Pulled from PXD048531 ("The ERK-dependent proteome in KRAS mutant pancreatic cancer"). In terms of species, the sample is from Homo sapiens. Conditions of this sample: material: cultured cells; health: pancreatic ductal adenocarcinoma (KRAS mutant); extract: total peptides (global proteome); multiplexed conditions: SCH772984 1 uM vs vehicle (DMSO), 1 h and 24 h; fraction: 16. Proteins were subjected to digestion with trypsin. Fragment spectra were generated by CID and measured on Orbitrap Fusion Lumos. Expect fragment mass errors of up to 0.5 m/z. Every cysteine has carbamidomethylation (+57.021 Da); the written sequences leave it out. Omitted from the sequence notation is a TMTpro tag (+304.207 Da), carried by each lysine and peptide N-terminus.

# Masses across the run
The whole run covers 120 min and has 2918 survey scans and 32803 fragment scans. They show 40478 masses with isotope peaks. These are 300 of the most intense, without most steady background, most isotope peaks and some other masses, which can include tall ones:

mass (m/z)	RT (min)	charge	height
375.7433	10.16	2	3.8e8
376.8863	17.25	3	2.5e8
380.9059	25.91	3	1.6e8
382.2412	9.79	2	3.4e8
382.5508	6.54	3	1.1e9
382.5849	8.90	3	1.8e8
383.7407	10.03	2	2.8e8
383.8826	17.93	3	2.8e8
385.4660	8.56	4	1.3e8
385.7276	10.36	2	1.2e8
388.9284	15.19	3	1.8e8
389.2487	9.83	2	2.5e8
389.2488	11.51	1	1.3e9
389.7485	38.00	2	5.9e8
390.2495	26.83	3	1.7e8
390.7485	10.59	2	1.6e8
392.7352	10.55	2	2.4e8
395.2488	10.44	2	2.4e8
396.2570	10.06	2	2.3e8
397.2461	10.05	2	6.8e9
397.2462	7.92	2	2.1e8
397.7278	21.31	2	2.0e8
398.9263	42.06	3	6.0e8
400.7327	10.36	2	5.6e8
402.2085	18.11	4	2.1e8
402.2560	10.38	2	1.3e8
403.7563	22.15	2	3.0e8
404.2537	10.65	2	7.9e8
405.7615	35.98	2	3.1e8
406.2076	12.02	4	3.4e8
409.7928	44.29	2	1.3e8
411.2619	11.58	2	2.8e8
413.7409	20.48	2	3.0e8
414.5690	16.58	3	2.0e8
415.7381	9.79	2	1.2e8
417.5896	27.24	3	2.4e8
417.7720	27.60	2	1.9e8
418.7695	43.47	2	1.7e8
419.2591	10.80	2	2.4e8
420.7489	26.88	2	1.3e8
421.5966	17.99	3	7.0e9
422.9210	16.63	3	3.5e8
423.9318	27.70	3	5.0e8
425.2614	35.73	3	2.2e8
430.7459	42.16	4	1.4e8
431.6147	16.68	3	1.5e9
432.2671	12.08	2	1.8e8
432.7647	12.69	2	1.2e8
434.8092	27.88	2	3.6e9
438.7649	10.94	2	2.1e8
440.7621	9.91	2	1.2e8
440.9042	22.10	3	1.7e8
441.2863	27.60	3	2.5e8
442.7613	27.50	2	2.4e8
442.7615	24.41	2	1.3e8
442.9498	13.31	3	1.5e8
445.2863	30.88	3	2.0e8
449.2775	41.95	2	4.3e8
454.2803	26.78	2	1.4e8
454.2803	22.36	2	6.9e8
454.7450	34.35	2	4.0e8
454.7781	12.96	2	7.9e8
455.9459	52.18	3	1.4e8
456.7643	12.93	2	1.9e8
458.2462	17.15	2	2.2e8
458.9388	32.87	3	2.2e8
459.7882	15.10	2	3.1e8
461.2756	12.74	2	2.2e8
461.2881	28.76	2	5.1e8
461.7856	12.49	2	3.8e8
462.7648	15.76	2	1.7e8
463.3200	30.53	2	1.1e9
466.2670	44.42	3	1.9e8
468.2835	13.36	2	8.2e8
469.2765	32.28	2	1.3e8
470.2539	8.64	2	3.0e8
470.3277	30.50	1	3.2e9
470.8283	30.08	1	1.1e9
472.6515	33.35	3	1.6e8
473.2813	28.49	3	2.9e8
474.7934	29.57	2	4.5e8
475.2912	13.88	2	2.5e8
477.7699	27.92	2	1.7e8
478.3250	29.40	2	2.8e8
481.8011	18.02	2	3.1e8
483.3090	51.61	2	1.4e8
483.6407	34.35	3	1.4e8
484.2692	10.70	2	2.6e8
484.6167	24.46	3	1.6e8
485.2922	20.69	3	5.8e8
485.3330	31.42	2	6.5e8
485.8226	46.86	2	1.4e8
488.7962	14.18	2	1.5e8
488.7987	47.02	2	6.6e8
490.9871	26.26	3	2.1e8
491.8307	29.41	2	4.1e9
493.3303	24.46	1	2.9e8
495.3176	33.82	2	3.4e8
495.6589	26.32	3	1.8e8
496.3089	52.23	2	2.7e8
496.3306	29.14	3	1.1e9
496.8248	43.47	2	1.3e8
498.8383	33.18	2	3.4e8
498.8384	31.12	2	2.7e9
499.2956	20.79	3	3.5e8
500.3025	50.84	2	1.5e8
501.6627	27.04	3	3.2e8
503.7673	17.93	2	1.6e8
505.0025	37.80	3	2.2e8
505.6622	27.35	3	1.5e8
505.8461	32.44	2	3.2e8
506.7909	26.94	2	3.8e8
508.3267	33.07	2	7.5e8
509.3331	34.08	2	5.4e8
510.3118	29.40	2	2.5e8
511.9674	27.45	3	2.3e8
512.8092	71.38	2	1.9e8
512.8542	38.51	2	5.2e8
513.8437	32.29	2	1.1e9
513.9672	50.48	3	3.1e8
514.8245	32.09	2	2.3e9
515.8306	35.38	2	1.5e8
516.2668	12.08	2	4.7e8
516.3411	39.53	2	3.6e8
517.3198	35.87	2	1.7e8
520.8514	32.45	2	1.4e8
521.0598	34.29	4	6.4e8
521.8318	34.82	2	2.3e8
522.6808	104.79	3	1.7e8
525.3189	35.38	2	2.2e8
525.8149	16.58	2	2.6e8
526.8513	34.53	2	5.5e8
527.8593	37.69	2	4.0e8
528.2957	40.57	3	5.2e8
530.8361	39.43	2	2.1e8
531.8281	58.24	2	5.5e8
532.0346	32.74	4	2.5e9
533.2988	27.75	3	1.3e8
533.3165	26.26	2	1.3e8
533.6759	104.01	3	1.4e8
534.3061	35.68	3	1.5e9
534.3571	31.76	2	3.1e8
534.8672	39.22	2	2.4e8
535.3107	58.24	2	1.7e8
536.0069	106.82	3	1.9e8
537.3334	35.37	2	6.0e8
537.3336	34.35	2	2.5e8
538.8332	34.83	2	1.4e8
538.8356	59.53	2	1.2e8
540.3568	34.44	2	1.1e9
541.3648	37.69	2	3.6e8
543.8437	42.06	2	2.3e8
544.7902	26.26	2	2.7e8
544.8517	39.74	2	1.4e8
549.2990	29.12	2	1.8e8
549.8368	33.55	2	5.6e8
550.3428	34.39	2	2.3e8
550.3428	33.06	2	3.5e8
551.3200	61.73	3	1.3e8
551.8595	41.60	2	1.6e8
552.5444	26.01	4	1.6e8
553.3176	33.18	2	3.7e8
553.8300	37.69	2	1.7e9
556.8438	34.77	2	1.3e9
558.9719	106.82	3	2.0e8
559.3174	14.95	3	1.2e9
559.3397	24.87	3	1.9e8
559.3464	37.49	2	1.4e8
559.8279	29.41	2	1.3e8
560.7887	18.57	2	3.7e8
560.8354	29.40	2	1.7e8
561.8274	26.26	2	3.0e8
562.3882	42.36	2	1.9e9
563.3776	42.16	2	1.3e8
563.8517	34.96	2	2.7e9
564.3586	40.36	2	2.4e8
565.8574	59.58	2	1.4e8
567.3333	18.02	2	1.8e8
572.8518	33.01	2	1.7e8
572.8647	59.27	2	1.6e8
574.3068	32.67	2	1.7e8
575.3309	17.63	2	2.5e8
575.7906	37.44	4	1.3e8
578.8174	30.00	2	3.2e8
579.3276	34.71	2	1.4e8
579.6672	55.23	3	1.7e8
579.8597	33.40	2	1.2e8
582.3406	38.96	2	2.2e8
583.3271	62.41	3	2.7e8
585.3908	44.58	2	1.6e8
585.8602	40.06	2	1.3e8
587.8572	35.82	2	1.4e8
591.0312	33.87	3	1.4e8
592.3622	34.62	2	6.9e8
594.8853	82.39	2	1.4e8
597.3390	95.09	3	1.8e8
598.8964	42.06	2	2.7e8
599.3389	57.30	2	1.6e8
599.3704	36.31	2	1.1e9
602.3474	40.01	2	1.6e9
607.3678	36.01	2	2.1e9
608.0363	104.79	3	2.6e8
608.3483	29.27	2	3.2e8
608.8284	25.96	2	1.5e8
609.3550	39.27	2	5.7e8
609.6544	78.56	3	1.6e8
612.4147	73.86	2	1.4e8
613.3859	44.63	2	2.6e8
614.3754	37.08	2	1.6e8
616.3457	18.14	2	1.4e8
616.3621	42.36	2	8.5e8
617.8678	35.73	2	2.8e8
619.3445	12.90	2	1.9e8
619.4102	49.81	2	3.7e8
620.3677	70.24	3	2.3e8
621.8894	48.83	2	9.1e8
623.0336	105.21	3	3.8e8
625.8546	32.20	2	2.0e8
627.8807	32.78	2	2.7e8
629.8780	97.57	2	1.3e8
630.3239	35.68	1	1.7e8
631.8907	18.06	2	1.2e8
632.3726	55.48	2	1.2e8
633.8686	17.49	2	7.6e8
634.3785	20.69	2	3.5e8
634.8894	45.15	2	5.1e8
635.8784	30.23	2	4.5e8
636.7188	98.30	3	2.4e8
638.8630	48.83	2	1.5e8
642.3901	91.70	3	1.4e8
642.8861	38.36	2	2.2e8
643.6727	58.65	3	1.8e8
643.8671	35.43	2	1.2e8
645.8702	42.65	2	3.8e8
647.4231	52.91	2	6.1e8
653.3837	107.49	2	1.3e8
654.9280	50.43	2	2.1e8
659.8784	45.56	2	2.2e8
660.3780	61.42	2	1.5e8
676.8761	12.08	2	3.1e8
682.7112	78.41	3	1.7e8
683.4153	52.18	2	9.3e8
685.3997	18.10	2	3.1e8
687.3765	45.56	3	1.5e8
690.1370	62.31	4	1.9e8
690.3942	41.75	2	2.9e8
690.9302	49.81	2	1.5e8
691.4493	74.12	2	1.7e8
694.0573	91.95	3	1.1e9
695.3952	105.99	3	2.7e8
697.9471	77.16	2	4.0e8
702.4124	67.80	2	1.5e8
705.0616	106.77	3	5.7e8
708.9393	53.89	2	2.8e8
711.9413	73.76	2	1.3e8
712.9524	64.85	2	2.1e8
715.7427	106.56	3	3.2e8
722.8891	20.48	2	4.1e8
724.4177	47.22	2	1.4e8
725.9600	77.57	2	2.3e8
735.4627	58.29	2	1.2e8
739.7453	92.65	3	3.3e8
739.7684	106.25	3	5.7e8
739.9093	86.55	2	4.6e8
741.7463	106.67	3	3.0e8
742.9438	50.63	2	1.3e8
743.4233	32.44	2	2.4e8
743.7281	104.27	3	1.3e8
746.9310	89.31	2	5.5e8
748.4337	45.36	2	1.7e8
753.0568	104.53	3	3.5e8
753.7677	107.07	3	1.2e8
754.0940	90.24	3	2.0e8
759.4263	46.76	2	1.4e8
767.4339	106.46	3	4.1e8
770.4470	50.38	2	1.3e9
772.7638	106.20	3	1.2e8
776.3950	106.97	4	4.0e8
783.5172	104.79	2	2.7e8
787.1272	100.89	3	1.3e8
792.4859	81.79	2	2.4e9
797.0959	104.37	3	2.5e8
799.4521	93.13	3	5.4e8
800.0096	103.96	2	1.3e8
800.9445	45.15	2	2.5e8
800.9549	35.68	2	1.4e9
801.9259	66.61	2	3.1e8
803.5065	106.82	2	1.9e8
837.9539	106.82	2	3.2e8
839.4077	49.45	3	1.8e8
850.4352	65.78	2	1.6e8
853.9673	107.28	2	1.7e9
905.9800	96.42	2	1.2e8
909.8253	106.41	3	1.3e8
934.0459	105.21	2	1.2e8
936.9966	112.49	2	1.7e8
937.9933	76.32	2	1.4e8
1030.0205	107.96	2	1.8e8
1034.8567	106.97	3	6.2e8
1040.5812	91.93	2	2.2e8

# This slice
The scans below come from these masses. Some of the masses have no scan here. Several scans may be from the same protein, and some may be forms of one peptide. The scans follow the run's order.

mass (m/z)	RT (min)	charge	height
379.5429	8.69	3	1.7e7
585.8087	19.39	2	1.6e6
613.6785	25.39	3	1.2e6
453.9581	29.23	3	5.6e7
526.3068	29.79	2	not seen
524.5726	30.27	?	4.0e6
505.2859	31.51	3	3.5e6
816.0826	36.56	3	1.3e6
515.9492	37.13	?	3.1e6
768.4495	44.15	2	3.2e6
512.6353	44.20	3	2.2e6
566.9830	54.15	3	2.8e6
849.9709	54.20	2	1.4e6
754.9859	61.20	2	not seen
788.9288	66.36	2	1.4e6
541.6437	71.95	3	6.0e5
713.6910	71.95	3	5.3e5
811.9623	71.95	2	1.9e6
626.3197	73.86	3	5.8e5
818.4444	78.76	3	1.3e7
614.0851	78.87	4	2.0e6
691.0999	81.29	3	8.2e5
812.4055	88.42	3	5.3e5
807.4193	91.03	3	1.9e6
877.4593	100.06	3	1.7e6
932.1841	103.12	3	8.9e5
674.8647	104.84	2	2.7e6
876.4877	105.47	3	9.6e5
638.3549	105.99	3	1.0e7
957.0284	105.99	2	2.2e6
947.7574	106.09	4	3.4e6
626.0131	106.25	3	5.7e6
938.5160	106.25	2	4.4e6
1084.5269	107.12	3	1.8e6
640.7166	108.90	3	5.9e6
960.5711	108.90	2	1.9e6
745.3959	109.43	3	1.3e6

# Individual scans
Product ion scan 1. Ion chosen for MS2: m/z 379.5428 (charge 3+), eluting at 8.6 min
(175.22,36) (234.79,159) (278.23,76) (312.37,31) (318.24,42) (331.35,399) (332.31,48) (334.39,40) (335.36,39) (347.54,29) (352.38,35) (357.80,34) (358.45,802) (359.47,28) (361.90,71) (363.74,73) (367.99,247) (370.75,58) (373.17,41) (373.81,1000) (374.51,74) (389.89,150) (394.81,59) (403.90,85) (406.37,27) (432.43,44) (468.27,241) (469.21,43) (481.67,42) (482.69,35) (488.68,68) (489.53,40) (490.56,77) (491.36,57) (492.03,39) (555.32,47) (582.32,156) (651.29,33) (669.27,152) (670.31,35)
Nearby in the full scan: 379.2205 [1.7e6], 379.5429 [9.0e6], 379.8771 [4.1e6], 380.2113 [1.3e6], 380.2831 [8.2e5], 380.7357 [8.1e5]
Fragment ions: y1 at 175.22, y4²⁺ at 234.79, y5²⁺ at 278.23, y3 at 331.35, precursor-H2O³⁺ at 373.81, b4²⁺ at 403.90, y4 or b1 at 468.27, y5 at 555.32, b2 at 582.32, y6 or b3 at 669.27
Assignment: YNSHGVR
Confidence in the match: 99%
Source protein: Nucleoporin NUP188 (NUP188, Q5SRE5)

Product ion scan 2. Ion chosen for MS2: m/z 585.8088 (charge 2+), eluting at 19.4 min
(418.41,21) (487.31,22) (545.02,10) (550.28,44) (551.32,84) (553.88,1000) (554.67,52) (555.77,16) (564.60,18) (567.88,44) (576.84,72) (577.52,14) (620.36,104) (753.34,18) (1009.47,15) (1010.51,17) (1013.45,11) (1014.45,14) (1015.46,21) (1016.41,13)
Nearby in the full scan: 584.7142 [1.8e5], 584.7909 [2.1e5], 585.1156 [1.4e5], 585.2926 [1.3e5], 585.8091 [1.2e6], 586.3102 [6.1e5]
Fragment ions: b1 at 418.41, b2-H2O at 487.31, y5 at 551.32, precursor-H2O²⁺ at 576.84, b3 at 620.36
Assignment: LSDGTM(+15.99)AR
Confidence in the match: 90%
Source protein: DNA (cytosine-5)-methyltransferase 1 (DNMT1, P26358)

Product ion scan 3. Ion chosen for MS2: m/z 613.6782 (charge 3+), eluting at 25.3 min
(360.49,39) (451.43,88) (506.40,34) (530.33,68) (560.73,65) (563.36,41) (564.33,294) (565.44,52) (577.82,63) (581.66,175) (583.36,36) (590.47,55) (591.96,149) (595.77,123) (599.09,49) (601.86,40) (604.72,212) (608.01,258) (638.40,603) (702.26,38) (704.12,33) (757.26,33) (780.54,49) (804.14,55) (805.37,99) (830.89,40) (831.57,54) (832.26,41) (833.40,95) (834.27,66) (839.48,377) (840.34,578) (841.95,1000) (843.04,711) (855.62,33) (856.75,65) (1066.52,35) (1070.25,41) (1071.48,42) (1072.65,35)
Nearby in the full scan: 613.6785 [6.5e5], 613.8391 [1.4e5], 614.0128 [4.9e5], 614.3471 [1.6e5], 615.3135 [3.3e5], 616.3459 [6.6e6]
Fragment ions: b4²⁺ at 360.49, y1 at 451.43, b2 at 506.40, b7²⁺ at 530.33, b3 at 563.36, y2 at 564.33, y2 13C at 565.44, precursor-H2O³⁺ at 608.01, b9²⁺ at 638.40, y4 at 780.54
Assignment: SNGRPNETDIK
Confidence in the match: 98%
Source protein: DNA (cytosine-5)-methyltransferase 1 (DNMT1, P26358)

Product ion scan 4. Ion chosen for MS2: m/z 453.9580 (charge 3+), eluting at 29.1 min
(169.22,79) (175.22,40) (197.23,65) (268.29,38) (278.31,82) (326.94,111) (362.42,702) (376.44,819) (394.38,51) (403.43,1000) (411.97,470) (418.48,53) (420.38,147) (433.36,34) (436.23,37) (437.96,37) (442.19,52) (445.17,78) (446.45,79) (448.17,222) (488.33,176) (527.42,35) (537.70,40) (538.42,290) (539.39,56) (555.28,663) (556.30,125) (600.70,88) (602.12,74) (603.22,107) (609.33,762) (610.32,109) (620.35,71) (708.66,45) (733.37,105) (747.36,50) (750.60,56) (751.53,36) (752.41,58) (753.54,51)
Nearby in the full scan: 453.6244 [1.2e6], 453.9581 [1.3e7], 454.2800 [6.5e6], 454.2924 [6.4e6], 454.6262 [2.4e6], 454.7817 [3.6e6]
Fragment ions: b2²⁺ at 278.31, b3²⁺ at 326.94, b4²⁺ at 376.44, y5²⁺ at 403.43, b5²⁺ at 411.97, y1-H2O at 433.36, precursor-H2O³⁺ at 448.17, a2 at 527.42, y2 at 538.42, y2 13C at 539.39, b2 at 555.28, b2 13C at 556.30, y3 at 609.33, y3 13C at 610.32, b4-H2O at 733.37
Assignment: IHPVASK
Confidence in the match: 95%
Source protein: Uridine 5'-monophosphate synthase (UMPS, P11172)

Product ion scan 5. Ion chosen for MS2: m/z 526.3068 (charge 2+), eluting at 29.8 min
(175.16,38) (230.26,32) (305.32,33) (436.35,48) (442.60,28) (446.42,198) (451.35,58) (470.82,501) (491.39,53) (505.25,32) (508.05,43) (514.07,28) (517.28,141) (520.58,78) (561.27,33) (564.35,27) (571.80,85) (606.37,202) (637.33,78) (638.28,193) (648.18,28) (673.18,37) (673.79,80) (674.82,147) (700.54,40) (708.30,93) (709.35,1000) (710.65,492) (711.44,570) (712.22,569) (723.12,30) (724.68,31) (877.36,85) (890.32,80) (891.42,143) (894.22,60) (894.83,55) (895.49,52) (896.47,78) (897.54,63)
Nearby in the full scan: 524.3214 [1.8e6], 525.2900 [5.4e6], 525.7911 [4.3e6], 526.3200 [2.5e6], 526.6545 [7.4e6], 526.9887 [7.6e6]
Fragment ions: y1 at 175.16, y4 at 446.42, b2 at 491.39, precursor-H2O²⁺ at 517.28, y5 at 561.27, b3 at 606.37, b6 at 877.36
Assignment: VSDLASR
Confidence in the match: 45%
Next best: none of these, probability 55%
Source protein: Nucleosome-remodeling factor subunit BPTF (BPTF, Q12830), if the peptide is right

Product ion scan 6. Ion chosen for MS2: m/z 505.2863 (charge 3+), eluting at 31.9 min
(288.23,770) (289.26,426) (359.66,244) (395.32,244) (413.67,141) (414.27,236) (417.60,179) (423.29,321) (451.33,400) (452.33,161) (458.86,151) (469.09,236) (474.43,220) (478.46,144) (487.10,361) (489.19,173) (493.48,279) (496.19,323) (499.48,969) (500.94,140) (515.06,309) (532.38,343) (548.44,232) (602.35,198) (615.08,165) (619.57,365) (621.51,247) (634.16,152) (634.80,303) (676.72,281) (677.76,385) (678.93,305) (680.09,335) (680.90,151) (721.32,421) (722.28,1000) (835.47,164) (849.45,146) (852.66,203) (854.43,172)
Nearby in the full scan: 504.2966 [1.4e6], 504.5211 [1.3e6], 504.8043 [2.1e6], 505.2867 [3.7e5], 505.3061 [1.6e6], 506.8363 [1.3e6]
Fragment ions: b3²⁺ at 359.66, b4²⁺ at 395.32, y1 at 451.33, precursor-H2O³⁺ at 499.48, b6²⁺ at 532.38
Assignment: LHYANCK
Confidence in the match: 95%
Source protein: DNA-directed RNA polymerase I subunit RPA1 (POLR1A, O95602)

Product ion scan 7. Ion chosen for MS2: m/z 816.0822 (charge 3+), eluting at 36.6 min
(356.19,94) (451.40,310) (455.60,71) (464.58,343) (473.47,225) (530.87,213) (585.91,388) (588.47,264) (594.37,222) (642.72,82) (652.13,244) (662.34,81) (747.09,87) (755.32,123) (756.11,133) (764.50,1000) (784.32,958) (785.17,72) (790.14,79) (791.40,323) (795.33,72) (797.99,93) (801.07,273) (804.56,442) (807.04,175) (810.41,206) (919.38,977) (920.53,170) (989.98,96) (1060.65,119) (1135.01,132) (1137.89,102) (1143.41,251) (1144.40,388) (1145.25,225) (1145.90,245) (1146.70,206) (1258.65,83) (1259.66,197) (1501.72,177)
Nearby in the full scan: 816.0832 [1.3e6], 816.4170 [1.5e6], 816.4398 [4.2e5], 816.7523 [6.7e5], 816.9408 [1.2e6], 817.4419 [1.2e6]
Fragment ions: y1 at 451.40, y5²⁺ at 473.47, y6²⁺ at 530.87, y7-H2O²⁺ at 585.91, y2 at 588.47, y8²⁺ at 652.13, b3 at 662.34, y10²⁺ at 764.50, b4 at 791.40, precursor-H2O³⁺ at 810.41, b5 at 919.38, b5 13C at 920.53, y6 at 1060.65, b7 at 1144.40, b7 13C at 1145.25, b8 at 1258.65, b10 at 1501.72
Assignment: GNWEQPQNQN(+0.98)QTQHK
Confidence in the match: 85%
Next best: GNWEQPQN(+0.98)QNQTQHK, probability 5%
The peaks do not settle the modification site.
Source protein: Ubiquitin-associated protein 2-like (UBAP2L, Q14157)

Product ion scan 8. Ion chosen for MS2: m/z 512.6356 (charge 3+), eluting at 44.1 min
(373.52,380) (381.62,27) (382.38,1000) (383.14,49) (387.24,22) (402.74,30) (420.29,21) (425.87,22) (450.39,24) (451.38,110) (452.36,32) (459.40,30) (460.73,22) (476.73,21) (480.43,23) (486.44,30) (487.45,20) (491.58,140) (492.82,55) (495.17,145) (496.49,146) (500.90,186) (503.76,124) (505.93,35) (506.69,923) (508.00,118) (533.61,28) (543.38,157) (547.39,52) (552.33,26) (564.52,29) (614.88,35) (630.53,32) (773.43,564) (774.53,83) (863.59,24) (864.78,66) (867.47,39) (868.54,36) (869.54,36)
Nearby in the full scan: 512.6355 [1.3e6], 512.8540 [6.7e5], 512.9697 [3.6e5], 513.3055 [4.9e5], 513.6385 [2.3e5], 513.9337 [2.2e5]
Fragment ions: y4-H2O²⁺ at 373.52, y4²⁺ at 382.38, y1 at 451.38, y1 13C at 452.36, y6²⁺ at 495.17, precursor-H2O³⁺ at 506.69, b7²⁺ at 543.38, b2 at 547.39, y2 at 552.33, b4 at 773.43, b4 13C at 774.53
Assignment: LEPEPNTK
Confidence in the match: 95%
Source protein: Syntaxin-18 (STX18, Q9P2W9)

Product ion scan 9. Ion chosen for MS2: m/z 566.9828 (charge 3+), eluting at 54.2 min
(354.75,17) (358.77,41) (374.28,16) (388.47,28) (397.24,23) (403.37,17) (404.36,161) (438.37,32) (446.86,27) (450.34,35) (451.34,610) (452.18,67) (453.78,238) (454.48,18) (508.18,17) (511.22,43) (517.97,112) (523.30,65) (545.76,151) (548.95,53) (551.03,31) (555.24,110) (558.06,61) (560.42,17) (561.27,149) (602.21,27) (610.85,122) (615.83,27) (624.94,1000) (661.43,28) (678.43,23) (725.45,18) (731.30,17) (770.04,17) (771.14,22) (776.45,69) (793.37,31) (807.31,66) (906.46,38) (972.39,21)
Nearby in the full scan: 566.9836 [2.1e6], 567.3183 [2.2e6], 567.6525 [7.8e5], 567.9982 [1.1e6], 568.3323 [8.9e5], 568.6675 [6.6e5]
Fragment ions: y4²⁺ at 397.24, b4²⁺ at 404.36, y5²⁺ at 446.86, y1 at 451.34, y1 13C at 452.18, b5²⁺ at 453.78, b6²⁺ at 511.22, precursor-H2O³⁺ at 561.27, b8-H2O²⁺ at 615.83, b8²⁺ at 624.94, y3-NH3 at 661.43, y3 at 678.43, y4-NH3 at 776.45, y4 at 793.37, b4 at 807.31, b5 at 906.46
Assignment: ENCVVDNIK
Confidence in the match: 99%
Source protein: DNA-directed RNA polymerase I subunit RPA2 (POLR1B, Q9H9Y6)

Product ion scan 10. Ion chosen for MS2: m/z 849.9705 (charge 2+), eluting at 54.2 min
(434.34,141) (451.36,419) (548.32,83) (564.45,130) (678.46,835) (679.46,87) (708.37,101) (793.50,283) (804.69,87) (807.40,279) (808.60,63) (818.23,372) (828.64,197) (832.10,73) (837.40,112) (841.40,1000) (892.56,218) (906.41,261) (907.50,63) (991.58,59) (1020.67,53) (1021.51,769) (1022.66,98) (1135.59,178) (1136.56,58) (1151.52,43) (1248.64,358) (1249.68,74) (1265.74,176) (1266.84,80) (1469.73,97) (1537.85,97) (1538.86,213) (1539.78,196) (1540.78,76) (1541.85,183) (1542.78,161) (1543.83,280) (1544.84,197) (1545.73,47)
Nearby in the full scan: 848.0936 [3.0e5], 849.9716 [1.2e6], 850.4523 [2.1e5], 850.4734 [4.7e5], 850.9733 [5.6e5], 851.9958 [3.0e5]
Same neutral mass as scan 9, at another charge and at about the same time. Shared peaks include that scan's b4, b5, y1, y3 and y4.
Fragment ions: b1 or y1-NH3 at 434.34, y1 at 451.36, b2 at 548.32, y2 at 564.45, y3 at 678.46, y3 13C at 679.46, b3 at 708.37, y4 at 793.50, b4 at 807.40, precursor-H2O²⁺ at 841.40, y5 at 892.56, b5 at 906.41, b5 13C at 907.50, y6 at 991.58, b6 at 1021.51, b6 13C at 1022.66, b7 at 1135.59, b7 13C at 1136.56, y7 at 1151.52, b8 at 1248.64, b8 13C at 1249.68, y8 at 1265.74, y8 13C at 1266.84
Assignment: ENCVVDNIK
Confidence in the match: 99%
Source protein: DNA-directed RNA polymerase I subunit RPA2 (POLR1B, Q9H9Y6)

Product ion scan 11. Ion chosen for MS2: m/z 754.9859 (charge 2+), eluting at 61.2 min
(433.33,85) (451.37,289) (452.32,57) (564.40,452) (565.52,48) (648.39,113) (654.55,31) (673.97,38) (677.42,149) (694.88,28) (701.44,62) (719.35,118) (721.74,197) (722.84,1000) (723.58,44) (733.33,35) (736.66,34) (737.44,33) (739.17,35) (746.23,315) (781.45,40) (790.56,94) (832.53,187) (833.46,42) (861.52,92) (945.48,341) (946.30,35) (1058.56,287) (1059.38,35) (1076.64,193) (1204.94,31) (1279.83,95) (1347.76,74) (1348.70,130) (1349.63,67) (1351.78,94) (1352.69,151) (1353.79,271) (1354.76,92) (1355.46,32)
Fragment ions: b1 at 433.33, y1 at 451.37, y1 13C at 452.32, y2 at 564.40, y2 13C at 565.52, b3 at 648.39, y3 at 677.42, b4-H2O at 701.44, b4 at 719.35, precursor-H2O²⁺ at 746.23, y4 at 790.56, b5 at 832.53, b5 13C at 833.46, y5 at 861.52, b6 at 945.48, b6 13C at 946.30, b7 at 1058.56, b7 13C at 1059.38, y7 at 1076.64
Assignment: QSQALILK
Confidence in the match: 99%
Source protein: Nucleoporin NUP188 (NUP188, Q5SRE5)

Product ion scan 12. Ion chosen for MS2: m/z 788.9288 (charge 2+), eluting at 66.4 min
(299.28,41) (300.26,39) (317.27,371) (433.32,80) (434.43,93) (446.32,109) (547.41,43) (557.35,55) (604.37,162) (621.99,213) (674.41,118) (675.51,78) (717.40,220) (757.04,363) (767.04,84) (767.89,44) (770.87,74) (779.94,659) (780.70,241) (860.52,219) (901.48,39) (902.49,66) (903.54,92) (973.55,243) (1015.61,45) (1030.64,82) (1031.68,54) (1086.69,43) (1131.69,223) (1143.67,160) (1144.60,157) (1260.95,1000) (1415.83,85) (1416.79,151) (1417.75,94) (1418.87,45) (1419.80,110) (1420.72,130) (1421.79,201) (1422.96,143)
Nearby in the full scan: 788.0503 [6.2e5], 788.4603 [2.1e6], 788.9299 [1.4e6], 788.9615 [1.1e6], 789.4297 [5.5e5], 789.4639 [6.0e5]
Fragment ions: y3-H2O at 299.28, y3 at 317.27, b1 at 433.32, y4 at 446.32, b3-H2O at 557.35, y6 at 604.37, b4 at 674.41, y7 at 717.40, precursor-H2O²⁺ at 779.94, b6 at 860.52, y9 at 903.54, b7 at 973.55, b8 at 1030.64, b8 13C at 1031.68, b9 at 1131.69, b10 at 1260.95
Assignment: QAAVSVLGTEPNS
Confidence in the match: 99%
Source protein: Protoporphyrinogen oxidase (PPOX, P50336)

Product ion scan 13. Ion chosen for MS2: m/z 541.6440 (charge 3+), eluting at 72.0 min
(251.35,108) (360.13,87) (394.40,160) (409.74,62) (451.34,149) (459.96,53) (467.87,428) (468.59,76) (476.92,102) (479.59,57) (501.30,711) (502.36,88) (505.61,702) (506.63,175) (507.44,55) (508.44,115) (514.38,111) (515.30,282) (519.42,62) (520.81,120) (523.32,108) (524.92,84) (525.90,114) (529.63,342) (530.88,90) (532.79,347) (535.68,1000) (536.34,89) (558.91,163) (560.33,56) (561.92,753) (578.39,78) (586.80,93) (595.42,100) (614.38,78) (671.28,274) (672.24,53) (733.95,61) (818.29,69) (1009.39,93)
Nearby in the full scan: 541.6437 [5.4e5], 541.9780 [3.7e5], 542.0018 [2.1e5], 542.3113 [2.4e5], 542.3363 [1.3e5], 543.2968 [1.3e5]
Fragment ions: y4²⁺ at 251.35, b6-H2O²⁺ at 394.40, y7²⁺ at 409.74, b7-H2O²⁺ at 467.87, b7²⁺ at 476.92, y4 at 501.30, y4 13C at 502.36, b8²⁺ at 505.61, y10-H2O²⁺ at 523.32, precursor-H2O³⁺ at 535.68, b3 at 560.33, b9²⁺ at 561.92, y5 at 614.38, y6 at 671.28, y6 13C at 672.24, y7 at 818.29, b8 at 1009.39
Assignment: VGVGTSFGLPQTR
Confidence in the match: 90%
Source protein: Lipopolysaccharide-responsive and beige-like anchor protein (LRBA, P50851)

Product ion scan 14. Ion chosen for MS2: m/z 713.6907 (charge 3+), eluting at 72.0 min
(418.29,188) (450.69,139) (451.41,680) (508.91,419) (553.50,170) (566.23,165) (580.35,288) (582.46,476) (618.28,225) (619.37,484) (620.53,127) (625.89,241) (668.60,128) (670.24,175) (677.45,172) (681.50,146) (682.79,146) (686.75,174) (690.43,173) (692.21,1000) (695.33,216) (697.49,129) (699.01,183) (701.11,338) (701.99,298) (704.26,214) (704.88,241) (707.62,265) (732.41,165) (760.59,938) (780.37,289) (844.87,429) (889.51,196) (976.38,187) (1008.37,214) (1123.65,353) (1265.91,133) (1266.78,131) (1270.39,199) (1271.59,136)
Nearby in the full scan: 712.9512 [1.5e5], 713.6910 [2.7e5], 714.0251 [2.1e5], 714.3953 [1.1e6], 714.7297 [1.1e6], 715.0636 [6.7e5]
Fragment ions: b1 at 418.29, y1 at 451.41, y5²⁺ at 508.91, b7-H2O²⁺ at 553.50, y2 at 580.35, y6²⁺ at 582.46, y7²⁺ at 625.89, y8-H2O²⁺ at 681.50, y8²⁺ at 690.43, b4 at 760.59, b10²⁺ at 780.37, b11²⁺ at 844.87, b5 at 889.51, b7 at 1123.65
Assignment: IDVQESFCM(+15.99)EEK
Confidence in the match: 99%
Source protein: DNA-directed RNA polymerase I subunit RPA1 (POLR1A, O95602)

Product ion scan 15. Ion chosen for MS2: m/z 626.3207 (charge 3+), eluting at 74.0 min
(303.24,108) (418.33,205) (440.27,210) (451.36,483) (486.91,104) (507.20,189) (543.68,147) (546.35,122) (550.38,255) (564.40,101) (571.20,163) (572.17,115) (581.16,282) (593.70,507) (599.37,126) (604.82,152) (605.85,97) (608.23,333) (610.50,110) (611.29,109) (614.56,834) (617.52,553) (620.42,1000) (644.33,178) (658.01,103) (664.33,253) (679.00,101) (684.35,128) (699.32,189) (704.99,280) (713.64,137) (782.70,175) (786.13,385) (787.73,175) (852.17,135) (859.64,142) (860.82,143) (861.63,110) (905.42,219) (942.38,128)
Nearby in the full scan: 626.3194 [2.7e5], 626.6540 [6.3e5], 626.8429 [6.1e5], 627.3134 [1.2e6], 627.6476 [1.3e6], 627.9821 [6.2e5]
Fragment ions: y2 at 303.24, b1 at 418.33, y3 at 440.27, y7²⁺ at 486.91, y8²⁺ at 543.68, b6²⁺ at 546.35, y4 at 571.20, y9-H2O²⁺ at 608.23, y9²⁺ at 617.52, precursor-H2O³⁺ at 620.42, b3 at 644.33, y5 at 699.32, y6 at 786.13, b10²⁺ at 787.73, b11²⁺ at 852.17, b5 at 905.42
Assignment: IPEFNWSQMHQR
Confidence in the match: 99%
Source protein: Lipopolysaccharide-responsive and beige-like anchor protein (LRBA, P50851)

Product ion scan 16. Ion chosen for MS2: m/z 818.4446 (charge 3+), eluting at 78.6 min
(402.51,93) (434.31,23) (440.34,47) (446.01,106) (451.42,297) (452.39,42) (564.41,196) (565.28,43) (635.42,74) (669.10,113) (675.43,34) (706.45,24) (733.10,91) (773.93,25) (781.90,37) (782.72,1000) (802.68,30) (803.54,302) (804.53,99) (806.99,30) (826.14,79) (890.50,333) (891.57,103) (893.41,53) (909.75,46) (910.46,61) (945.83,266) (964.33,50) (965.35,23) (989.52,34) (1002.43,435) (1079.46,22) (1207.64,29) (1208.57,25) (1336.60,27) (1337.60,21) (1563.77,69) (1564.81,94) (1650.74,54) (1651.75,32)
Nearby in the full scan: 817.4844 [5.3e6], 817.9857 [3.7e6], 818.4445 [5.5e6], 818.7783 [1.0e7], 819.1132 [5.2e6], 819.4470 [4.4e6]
Fragment ions: y5²⁺ at 402.51, y6²⁺ at 446.01, y1 at 451.42, y1 13C at 452.39, y2 at 564.41, y2 13C at 565.28, y3 at 635.42, b9²⁺ at 669.10, b3 at 675.43, y4 at 706.45, b10²⁺ at 733.10, b11²⁺ at 782.72, y5 at 803.54, y5 13C at 804.53, b12²⁺ at 826.14, y6 at 890.50, y6 13C at 891.57, b5 at 893.41, b15²⁺ at 945.83, y7 at 989.52, b16²⁺ at 1002.43, b7 at 1079.46, b8 at 1207.64, b8 13C at 1208.57, b9 at 1336.60, b9 13C at 1337.60, b11 at 1563.77, b12 at 1650.74, b12 13C at 1651.75
Assignment: ELQSMADQEQVSPAAIK
Confidence in the match: 99%
Source protein: Pyrroline-5-carboxylate reductase 1, mitochondrial (PYCR1, P32322)

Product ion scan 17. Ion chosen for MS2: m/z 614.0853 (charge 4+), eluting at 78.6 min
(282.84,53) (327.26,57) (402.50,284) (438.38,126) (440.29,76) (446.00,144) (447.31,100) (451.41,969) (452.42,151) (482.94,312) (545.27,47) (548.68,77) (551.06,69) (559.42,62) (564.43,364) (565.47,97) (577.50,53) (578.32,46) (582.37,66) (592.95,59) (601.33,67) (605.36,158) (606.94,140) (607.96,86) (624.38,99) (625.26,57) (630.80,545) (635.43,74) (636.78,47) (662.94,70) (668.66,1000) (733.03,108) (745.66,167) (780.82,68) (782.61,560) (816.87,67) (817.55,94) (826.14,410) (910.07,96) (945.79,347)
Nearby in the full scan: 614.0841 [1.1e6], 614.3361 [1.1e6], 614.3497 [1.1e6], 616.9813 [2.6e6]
Same neutral mass as scan 16, in a different charge state and at about the same time. Recurring here: scan 16's b11²⁺, b12²⁺, b15²⁺, y1, y2, y3, y5²⁺ and y6²⁺.
Fragment ions: y2²⁺ at 282.84, y5²⁺ at 402.50, y6²⁺ at 446.00, b5²⁺ at 447.31, y1 at 451.41, y1 13C at 452.42, b6²⁺ at 482.94, y8²⁺ at 559.42, y2 at 564.43, y2 13C at 565.47, y3 at 635.43, b9²⁺ at 668.66, b10²⁺ at 733.03, y11²⁺ at 745.66, y12²⁺ at 780.82, b11²⁺ at 782.61, b12-H2O²⁺ at 816.87, b12²⁺ at 826.14, b14²⁺ at 910.07, b15²⁺ at 945.79
Assignment: ELQSMADQEQVSPAAIK
Confidence in the match: 99%
Source protein: Pyrroline-5-carboxylate reductase 1, mitochondrial (PYCR1, P32322)

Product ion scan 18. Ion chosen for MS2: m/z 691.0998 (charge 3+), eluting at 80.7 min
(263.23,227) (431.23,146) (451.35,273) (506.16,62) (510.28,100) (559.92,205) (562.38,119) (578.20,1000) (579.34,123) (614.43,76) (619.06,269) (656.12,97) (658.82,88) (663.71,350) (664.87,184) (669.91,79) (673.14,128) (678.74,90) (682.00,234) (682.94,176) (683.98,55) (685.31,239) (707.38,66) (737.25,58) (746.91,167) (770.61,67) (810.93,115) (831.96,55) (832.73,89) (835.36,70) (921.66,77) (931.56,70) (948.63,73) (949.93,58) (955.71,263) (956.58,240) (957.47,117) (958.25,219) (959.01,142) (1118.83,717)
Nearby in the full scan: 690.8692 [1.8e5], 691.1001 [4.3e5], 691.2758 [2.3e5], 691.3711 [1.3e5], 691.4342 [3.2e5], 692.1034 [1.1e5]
Fragment ions: y1 at 451.35, b3²⁺ at 506.16, b4²⁺ or y2-NH3 at 562.38, b5²⁺ at 619.06, precursor-H2O³⁺ at 685.31, y3 at 707.38, b7²⁺ at 746.91, b8²⁺ at 810.93, y4 at 835.36, y5-NH3 at 931.56, y5 at 948.63
Assignment: KWSLLQQQK
Confidence in the match: 99%
Source protein: Keratin, type II cytoskeletal 8 (KRT8, P05787) (or a close relative)

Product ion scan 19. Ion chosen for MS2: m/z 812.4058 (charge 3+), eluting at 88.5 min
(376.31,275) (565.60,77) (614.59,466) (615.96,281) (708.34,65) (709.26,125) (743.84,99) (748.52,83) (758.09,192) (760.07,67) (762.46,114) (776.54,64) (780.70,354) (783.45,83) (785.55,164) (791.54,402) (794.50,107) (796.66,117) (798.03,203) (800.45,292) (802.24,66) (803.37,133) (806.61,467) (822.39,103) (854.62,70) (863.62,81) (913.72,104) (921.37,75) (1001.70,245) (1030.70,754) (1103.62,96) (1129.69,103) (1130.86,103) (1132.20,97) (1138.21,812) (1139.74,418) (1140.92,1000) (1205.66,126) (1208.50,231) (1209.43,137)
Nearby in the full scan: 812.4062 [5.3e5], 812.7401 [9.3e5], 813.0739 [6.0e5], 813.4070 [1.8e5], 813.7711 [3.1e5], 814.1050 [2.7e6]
Fragment ions: none
Assignment: no peptide assigned

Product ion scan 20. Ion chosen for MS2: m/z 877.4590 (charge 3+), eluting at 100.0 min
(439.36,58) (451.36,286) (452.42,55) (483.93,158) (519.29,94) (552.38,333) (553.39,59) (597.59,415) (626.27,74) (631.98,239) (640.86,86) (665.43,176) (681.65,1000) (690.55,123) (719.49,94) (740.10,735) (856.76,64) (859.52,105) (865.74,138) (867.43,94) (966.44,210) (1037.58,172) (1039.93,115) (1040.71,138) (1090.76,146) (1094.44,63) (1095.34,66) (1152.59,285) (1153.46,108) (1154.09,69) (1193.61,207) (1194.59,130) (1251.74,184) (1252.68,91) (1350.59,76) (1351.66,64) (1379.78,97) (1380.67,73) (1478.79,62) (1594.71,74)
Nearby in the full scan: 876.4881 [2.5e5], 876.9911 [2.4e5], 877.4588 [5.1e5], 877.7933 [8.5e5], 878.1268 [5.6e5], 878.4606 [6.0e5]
Fragment ions: y5²⁺ at 439.36, y1 at 451.36, y1 13C at 452.42, b6²⁺ at 483.93, y6²⁺ at 519.29, y2 at 552.38, y2 13C at 553.39, b8²⁺ at 597.59, y8²⁺ at 626.27, b9-H2O²⁺ at 631.98, b9²⁺ at 640.86, y3 at 665.43, b10-H2O²⁺ at 681.65, b10²⁺ at 690.55, y10²⁺ at 719.49, b11²⁺ at 740.10, y5-H2O at 859.52, b5 at 867.43, b6 at 966.44, y6 at 1037.58, b16²⁺ at 1039.93, b17²⁺ at 1090.76, b7 at 1094.44, y7 at 1152.59, y7 13C at 1153.46, b8 at 1193.61, b8 13C at 1194.59, y8 at 1251.74, y8 13C at 1252.68, y9 at 1350.59, y9 13C at 1351.66, b10 at 1379.78, b10 13C at 1380.67, b11 at 1478.79
Assignment: DNFADVQVSVVDCPDLTK
Confidence in the match: 99%
Source protein: Ester hydrolase C11orf54 (C11orf54, Q9H0W9)

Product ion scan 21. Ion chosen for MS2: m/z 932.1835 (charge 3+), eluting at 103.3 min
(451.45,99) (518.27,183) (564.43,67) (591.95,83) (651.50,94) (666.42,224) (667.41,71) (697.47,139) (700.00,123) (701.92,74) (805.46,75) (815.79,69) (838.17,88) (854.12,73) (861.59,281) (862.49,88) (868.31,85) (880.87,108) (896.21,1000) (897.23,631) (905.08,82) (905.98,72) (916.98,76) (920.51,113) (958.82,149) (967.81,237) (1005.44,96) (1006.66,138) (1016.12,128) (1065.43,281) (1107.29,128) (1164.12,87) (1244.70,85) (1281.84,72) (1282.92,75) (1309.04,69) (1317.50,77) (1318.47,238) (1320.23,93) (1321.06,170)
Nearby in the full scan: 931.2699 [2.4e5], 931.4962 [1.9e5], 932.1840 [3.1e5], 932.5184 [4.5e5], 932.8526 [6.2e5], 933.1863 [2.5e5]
Fragment ions: y1 at 451.45, y2 at 564.43, y3 at 651.50, b4-NH3 at 805.46, b12²⁺ at 838.17, y5 at 861.59, y5 13C at 862.49, y14²⁺ at 880.87, b15²⁺ at 967.81, y7 at 1005.44, b16²⁺ at 1016.12, b8 at 1281.84
Assignment: FIQENVFVAANHN(+0.98)GSPLSIK
Confidence in the match: 65%
Next best: FIQENVFVAAN(+0.98)HNGSPLSIK, probability 10%; none of these, probability 25%
The peaks do not settle the modification site.
Source protein: Uridine 5'-monophosphate synthase (UMPS, P11172), if the peptide is right

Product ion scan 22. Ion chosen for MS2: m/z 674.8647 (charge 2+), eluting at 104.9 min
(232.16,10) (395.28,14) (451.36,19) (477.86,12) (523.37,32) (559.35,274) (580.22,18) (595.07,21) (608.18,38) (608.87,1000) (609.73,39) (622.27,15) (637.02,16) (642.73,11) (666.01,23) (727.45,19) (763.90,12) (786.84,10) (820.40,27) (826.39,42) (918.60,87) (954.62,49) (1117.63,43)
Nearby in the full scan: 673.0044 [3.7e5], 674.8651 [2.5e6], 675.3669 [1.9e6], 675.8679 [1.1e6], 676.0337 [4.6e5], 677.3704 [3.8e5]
Fragment ions: y2 at 232.16, y3 at 395.28, y4 at 523.37, precursor-H2O²⁺ at 666.01, b4 at 727.45, b5 at 826.39, b6 at 954.62, b7 at 1117.63
Assignment: GFAFVQYVN
Confidence in the match: 90%
Source protein: Heterogeneous nuclear ribonucleoproteins C1/C2 (HNRNPC, P07910)

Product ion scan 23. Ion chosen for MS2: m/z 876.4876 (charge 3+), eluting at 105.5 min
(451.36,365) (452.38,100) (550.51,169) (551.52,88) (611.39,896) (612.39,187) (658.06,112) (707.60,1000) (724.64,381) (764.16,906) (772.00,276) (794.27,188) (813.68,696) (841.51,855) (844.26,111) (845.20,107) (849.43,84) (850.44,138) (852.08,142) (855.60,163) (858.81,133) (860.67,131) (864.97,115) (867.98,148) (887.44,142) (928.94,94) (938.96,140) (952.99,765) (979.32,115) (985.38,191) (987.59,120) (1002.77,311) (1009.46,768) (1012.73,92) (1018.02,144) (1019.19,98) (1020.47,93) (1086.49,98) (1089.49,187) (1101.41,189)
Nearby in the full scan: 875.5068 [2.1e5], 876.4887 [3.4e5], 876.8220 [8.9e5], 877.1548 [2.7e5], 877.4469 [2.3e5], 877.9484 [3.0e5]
Fragment ions: y1 at 451.36, y1 13C at 452.38, y2 at 611.39, y2 13C at 612.39, b10²⁺ at 707.60, y3 at 724.64, b11²⁺ at 764.16, b12²⁺ at 813.68, y4 at 887.44, b14²⁺ at 952.99, b6 at 987.59, y5 at 1002.77, b15²⁺ at 1009.46, b16²⁺ at 1089.49, y6 at 1101.41
Assignment: VNQNNLQAQVIVDYLCK
Confidence in the match: 90%
Source protein: FAST kinase domain-containing protein 5, mitochondrial (FASTKD5, Q7L8L6)

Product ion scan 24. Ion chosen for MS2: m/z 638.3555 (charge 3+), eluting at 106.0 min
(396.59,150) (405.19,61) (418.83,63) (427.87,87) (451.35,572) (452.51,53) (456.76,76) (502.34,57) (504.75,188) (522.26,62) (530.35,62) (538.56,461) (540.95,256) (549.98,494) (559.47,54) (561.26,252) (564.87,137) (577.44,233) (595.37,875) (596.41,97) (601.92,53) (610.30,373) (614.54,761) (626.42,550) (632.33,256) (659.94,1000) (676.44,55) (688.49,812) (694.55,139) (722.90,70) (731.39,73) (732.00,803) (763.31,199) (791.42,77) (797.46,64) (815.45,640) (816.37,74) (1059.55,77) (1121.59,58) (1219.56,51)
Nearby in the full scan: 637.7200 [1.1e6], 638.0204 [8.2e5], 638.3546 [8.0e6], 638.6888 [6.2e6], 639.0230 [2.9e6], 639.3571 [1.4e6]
Fragment ions: y5-H2O²⁺ at 418.83, y5²⁺ at 427.87, y1 at 451.35, y1 13C at 452.51, b5²⁺ at 456.76, b6²⁺ at 530.35, y2 at 538.56, y7-H2O²⁺ at 540.95, y7²⁺ at 549.98, y3-H2O at 577.44, y3 at 595.37, y3 13C at 596.41, b7²⁺ at 610.30, precursor-H2O³⁺ at 632.33, b8²⁺ at 659.94, y4-H2O at 676.44, b9²⁺ at 688.49, y4 at 694.55, b10-H2O²⁺ at 722.90, b10²⁺ at 732.00, b4-H2O at 797.46, b4 at 815.45, b4 13C at 816.37, b6 at 1059.55, b7 at 1219.56
Assignment: YFSLPFCVGSK
Confidence in the match: 99%
Source protein: Transmembrane 9 superfamily member 3 (TM9SF3, Q9HD45)

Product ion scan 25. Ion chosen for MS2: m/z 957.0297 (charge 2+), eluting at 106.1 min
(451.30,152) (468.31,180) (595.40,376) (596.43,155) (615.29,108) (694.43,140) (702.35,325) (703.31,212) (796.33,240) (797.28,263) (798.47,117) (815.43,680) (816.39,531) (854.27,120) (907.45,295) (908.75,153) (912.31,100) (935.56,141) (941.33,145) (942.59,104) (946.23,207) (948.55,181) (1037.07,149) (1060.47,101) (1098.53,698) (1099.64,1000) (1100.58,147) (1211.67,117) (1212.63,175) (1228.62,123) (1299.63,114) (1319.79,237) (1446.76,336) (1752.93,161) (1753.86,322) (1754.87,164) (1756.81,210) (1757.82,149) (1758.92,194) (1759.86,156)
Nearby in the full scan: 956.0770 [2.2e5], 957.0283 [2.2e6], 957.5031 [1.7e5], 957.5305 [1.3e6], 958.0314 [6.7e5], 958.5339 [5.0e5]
The same neutral mass as scan 24, in a different charge state and at about the same time. Shared peaks include that scan's b4, y1, y3 and y4.
Fragment ions: y1 at 451.30, b1 at 468.31, y3 at 595.40, y3 13C at 596.43, b2 at 615.29, y4 at 694.43, b3 at 702.35, b4-H2O at 797.28, b4-H2O 13C at 798.47, b4 at 815.43, y7 at 1098.53, y8 at 1211.67
Assignment: YFSLPFCVGSK
Confidence in the match: 99%
Source protein: Transmembrane 9 superfamily member 3 (TM9SF3, Q9HD45)

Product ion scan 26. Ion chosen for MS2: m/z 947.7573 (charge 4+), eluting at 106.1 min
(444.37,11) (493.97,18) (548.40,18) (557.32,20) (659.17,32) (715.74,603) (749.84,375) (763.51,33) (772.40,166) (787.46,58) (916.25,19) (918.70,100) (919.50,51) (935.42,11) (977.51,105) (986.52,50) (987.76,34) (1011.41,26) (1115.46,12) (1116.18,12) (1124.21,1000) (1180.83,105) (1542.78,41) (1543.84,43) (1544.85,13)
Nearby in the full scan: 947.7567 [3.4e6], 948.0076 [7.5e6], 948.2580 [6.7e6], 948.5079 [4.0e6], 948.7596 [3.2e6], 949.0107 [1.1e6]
Fragment ions: b9²⁺ at 659.17, b10²⁺ at 715.74, y16³⁺ at 749.84, b11²⁺ at 772.40, y17³⁺ at 787.46, y12²⁺ at 918.70, b6 at 986.52, y14²⁺ at 1011.41, b11 at 1542.78
Assignment: DQPQNVSENLLPQNAPNYWYLQGLIHK
Confidence in the match: 90%
Source protein: Interferon-induced protein with tetratricopeptide repeats 3 (IFIT3, O14879)

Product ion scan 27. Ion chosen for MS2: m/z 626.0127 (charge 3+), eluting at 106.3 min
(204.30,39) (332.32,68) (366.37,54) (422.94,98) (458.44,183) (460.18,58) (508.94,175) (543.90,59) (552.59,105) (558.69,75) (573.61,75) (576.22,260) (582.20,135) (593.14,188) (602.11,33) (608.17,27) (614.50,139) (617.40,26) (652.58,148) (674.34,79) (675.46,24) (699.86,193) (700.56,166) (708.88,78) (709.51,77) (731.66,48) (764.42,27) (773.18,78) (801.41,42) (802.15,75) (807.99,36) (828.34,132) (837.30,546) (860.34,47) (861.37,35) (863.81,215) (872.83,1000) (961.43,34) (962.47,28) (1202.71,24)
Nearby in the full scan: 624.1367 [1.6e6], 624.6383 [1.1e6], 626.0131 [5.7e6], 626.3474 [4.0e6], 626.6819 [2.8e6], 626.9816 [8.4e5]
Fragment ions: y2 at 204.30, y4 at 332.32, b5²⁺ at 422.94, b6²⁺ at 458.44, y5 at 460.18, b7²⁺ at 508.94, b8-H2O²⁺ at 593.14, b8²⁺ at 602.11, b9²⁺ at 652.58, y7 at 674.34, y7 13C at 675.46, b10-H2O²⁺ at 699.86, b4 at 731.66, b11²⁺ at 773.18, b13-H2O²⁺ at 828.34, b13²⁺ at 837.30, y8 at 860.34, b14-H2O²⁺ at 863.81, b14²⁺ at 872.83, y9 at 961.43, b8 at 1202.71
Assignment: NQLALATWTIQGAAN
Confidence in the match: 90%
Source protein: Transferrin receptor protein 1 (TFRC, P02786)

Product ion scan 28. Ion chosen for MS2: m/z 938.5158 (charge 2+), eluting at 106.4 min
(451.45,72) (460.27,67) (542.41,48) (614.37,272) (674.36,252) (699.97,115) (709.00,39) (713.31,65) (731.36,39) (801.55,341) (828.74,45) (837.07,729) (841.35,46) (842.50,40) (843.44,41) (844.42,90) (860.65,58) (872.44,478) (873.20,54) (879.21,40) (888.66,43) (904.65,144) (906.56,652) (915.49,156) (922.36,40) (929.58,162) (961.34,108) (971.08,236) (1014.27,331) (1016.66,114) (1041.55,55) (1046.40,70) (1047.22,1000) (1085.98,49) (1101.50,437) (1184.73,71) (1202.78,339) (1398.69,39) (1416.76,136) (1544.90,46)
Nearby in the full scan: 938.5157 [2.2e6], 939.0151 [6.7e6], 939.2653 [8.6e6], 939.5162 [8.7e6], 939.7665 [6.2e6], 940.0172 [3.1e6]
The same neutral mass as scan 27, in a different charge state and at about the same time. The peaks in common include that scan's b4, b8, y5, y7, y8 and y9.
Fragment ions: y5 at 460.27, y7 at 674.36, b4-H2O at 713.31, b4 at 731.36, y8-NH3 at 843.44, b5 at 844.42, y8 at 860.65, b6 at 915.49, precursor-H2O²⁺ at 929.58, y9 at 961.34, b7 at 1016.66, b8-H2O at 1184.73, b8 at 1202.78, b10-H2O at 1398.69, b10 at 1416.76, b11 at 1544.90
Assignment: NQLALATWTIQGAAN
Confidence in the match: 99%
Source protein: Transferrin receptor protein 1 (TFRC, P02786)

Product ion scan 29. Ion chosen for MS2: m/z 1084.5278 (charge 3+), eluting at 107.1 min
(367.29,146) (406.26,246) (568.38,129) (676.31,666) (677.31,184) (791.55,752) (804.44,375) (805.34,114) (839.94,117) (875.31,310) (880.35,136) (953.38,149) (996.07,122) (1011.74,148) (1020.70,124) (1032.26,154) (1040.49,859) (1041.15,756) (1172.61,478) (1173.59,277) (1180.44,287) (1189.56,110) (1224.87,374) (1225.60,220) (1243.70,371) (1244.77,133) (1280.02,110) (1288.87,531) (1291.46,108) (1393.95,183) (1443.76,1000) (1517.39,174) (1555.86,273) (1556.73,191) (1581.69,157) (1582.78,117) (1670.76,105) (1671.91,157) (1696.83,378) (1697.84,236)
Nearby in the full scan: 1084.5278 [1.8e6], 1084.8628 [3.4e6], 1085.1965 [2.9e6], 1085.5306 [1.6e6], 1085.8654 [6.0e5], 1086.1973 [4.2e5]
Fragment ions: y3 at 367.29, b1 at 406.26, y6 at 676.31, y6 13C at 677.31, b12²⁺ at 791.55, y7 at 804.44, y7 13C at 805.34, y8 at 875.31, b16-H2O²⁺ at 996.07, b17²⁺ at 1040.49, y11 at 1172.61, y11 13C at 1173.59, b8 or b20-H2O²⁺ at 1180.44, b21²⁺ at 1224.87, y12-H2O at 1225.60, y12 at 1243.70, y12 13C at 1244.77, b22²⁺ at 1288.87, b24²⁺ at 1393.95, y15 at 1555.86, y15 13C at 1556.73, b12 at 1581.69, b12 13C at 1582.78, y16 at 1670.76, b13 at 1696.83, b13 13C at 1697.84
Assignment: TPSTMENDSSNLDPSQAPSLAQPLVFSN
Confidence in the match: 90%
Source protein: Ubiquitin-associated protein 2-like (UBAP2L, Q14157)

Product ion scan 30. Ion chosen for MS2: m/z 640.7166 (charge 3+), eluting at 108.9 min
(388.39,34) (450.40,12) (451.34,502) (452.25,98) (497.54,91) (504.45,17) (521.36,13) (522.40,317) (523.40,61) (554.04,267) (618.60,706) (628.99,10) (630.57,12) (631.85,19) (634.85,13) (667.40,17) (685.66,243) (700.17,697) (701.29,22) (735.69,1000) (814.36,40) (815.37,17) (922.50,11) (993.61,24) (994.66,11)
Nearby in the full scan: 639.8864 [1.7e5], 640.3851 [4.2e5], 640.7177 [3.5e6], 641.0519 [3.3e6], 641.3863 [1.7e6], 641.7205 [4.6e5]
Fragment ions: y1 at 451.34, y1 13C at 452.25, b6²⁺ at 497.54, y2 at 522.40, y2 13C at 523.40, b7²⁺ at 554.04, b8²⁺ at 618.60, y3 at 685.66, b9²⁺ at 700.17, b10²⁺ at 735.69, y4 at 814.36, y4 13C at 815.37, b6 at 993.61, b6 13C at 994.66
Assignment: LLVYEALEYAK
Confidence in the match: 99%
Source protein: Regulator of microtubule dynamics protein 1 (RMDN1, Q96DB5)

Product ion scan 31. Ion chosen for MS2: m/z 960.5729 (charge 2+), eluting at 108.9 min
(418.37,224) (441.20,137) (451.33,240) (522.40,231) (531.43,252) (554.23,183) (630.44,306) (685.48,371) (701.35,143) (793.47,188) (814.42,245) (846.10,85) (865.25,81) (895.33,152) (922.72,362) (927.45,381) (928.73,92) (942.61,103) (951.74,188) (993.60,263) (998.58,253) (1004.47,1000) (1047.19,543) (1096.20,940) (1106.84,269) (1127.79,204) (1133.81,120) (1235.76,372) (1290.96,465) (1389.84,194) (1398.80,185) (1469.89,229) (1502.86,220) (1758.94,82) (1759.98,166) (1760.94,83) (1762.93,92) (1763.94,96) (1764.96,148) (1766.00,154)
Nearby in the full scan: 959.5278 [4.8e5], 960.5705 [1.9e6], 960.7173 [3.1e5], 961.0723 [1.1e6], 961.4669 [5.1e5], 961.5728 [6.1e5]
The same neutral mass as scan 30, at another charge and at about the same time. Recurring here: that scan's b6, y1, y2, y3 and y4.
Fragment ions: b1 at 418.37, y1 at 451.33, y2 at 522.40, b2 at 531.43, b3 at 630.44, y3 at 685.48, b4 at 793.47, y4 at 814.42, b5 at 922.72, y5 at 927.45, precursor-H2O²⁺ at 951.74, b6 at 993.60, y6 at 998.58, b7 at 1106.84, y7 at 1127.79, b8 at 1235.76, y8 at 1290.96, y9 at 1389.84, b9 at 1398.80, b10 at 1469.89, y10 at 1502.86
Assignment: LLVYEALEYAK
Confidence in the match: 99%
Source protein: Regulator of microtubule dynamics protein 1 (RMDN1, Q96DB5)

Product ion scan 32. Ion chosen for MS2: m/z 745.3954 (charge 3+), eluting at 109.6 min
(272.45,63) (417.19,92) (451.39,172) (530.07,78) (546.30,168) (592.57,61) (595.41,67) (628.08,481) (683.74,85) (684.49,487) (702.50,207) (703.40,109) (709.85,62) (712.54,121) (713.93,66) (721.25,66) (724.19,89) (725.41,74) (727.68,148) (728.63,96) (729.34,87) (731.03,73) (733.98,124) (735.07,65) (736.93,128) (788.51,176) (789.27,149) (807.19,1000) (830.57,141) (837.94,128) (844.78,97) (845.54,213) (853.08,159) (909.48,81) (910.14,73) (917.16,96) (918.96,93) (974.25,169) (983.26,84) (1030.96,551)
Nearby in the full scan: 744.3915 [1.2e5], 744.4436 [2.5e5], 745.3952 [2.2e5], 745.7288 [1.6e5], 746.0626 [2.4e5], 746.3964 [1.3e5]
Fragment ions: y3 at 417.19, b7²⁺ at 530.07, y4 at 546.30, b8²⁺ at 595.41, b10²⁺ at 724.19, y6 or b11²⁺ at 788.51, b5 at 830.57, b12²⁺ at 844.78, b14²⁺ at 974.25, b15²⁺ at 1030.96
Assignment: LLALDPMMEQEIEEIR
Confidence in the match: 90%
Source protein: Serine/threonine-protein kinase 4 (STK4, Q13043)

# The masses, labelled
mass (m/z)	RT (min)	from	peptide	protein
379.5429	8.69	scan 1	YNSHGVR	NUP188
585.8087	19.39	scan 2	LSDGTM(+15.99)AR	DNMT1
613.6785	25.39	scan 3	SNGRPNETDIK	DNMT1
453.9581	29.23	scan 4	IHPVASK	UMPS
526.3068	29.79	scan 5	VSDLASR (only a guess)	BPTF, if the peptide is right
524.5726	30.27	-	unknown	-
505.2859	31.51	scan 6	LHYANCK	POLR1A
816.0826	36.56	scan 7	GNWEQPQNQN(+0.98)QTQHK (site uncertain)	UBAP2L
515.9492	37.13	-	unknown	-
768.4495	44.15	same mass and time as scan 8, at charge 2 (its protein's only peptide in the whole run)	LEPEPNTK	STX18 (rests on one peptide)
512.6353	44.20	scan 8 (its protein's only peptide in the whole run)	LEPEPNTK	STX18 (rests on one peptide)
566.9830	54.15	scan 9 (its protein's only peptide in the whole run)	ENCVVDNIK	POLR1B (rests on one peptide)
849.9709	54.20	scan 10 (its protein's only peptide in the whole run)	ENCVVDNIK	POLR1B (rests on one peptide)
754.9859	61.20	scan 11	QSQALILK	NUP188
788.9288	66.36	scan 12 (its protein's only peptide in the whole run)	QAAVSVLGTEPNS	PPOX (rests on one peptide)
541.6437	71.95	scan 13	VGVGTSFGLPQTR	LRBA
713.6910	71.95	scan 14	IDVQESFCM(+15.99)EEK	POLR1A
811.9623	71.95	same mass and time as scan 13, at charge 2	VGVGTSFGLPQTR	LRBA
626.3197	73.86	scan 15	IPEFNWSQMHQR	LRBA
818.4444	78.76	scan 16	ELQSMADQEQVSPAAIK	PYCR1
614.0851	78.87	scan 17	ELQSMADQEQVSPAAIK	PYCR1
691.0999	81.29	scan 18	KWSLLQQQK	KRT8 (or a close relative)
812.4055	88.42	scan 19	unknown	-
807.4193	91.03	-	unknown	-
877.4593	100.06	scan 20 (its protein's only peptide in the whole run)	DNFADVQVSVVDCPDLTK	C11orf54 (rests on one peptide)
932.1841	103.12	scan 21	FIQENVFVAANHN(+0.98)GSPLSIK (uncertain)	UMPS, if the peptide is right
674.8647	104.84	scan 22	GFAFVQYVN	HNRNPC
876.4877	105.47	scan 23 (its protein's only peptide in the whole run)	VNQNNLQAQVIVDYLCK	FASTKD5 (rests on one peptide)
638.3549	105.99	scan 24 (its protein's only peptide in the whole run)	YFSLPFCVGSK	TM9SF3 (rests on one peptide)
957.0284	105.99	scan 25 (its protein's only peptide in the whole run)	YFSLPFCVGSK	TM9SF3 (rests on one peptide)
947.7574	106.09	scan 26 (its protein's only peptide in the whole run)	DQPQNVSENLLPQNAPNYWYLQGLIHK	IFIT3 (rests on one peptide)
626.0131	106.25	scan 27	NQLALATWTIQGAAN	TFRC
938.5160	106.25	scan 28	NQLALATWTIQGAAN	TFRC
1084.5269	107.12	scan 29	TPSTMENDSSNLDPSQAPSLAQPLVFSN	UBAP2L
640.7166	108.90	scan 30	LLVYEALEYAK	RMDN1
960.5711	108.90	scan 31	LLVYEALEYAK	RMDN1
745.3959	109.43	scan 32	LLALDPMMEQEIEEIR	STK4

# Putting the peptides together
- Scans 1 and 11: 2 peptides of Nucleoporin NUP188 (NUP188, Q5SRE5). These scans cover residues 117-124 and 723-729 of its 1749 residues.
- Scans 2 and 3: 2 peptides of DNA (cytosine-5)-methyltransferase 1 (DNMT1, P26358). These scans cover residues 1005-1015 and 1446-1453 of its 1616 residues.
- Scans 6 and 14: 2 peptides of DNA-directed RNA polymerase I subunit RPA1 (POLR1A, O95602). These scans cover residues 577-583 and 1297-1308 of its 1720 residues.
- Scans 7 and 29: 2 peptides of Ubiquitin-associated protein 2-like (UBAP2L, Q14157). These scans cover residues 12-26 and 291-318 of its 1087 residues.
- Scans 13 and 15: 2 peptides of Lipopolysaccharide-responsive and beige-like anchor protein (LRBA, P50851). These scans cover residues 1306-1317 and 2183-2195 of its 2863 residues.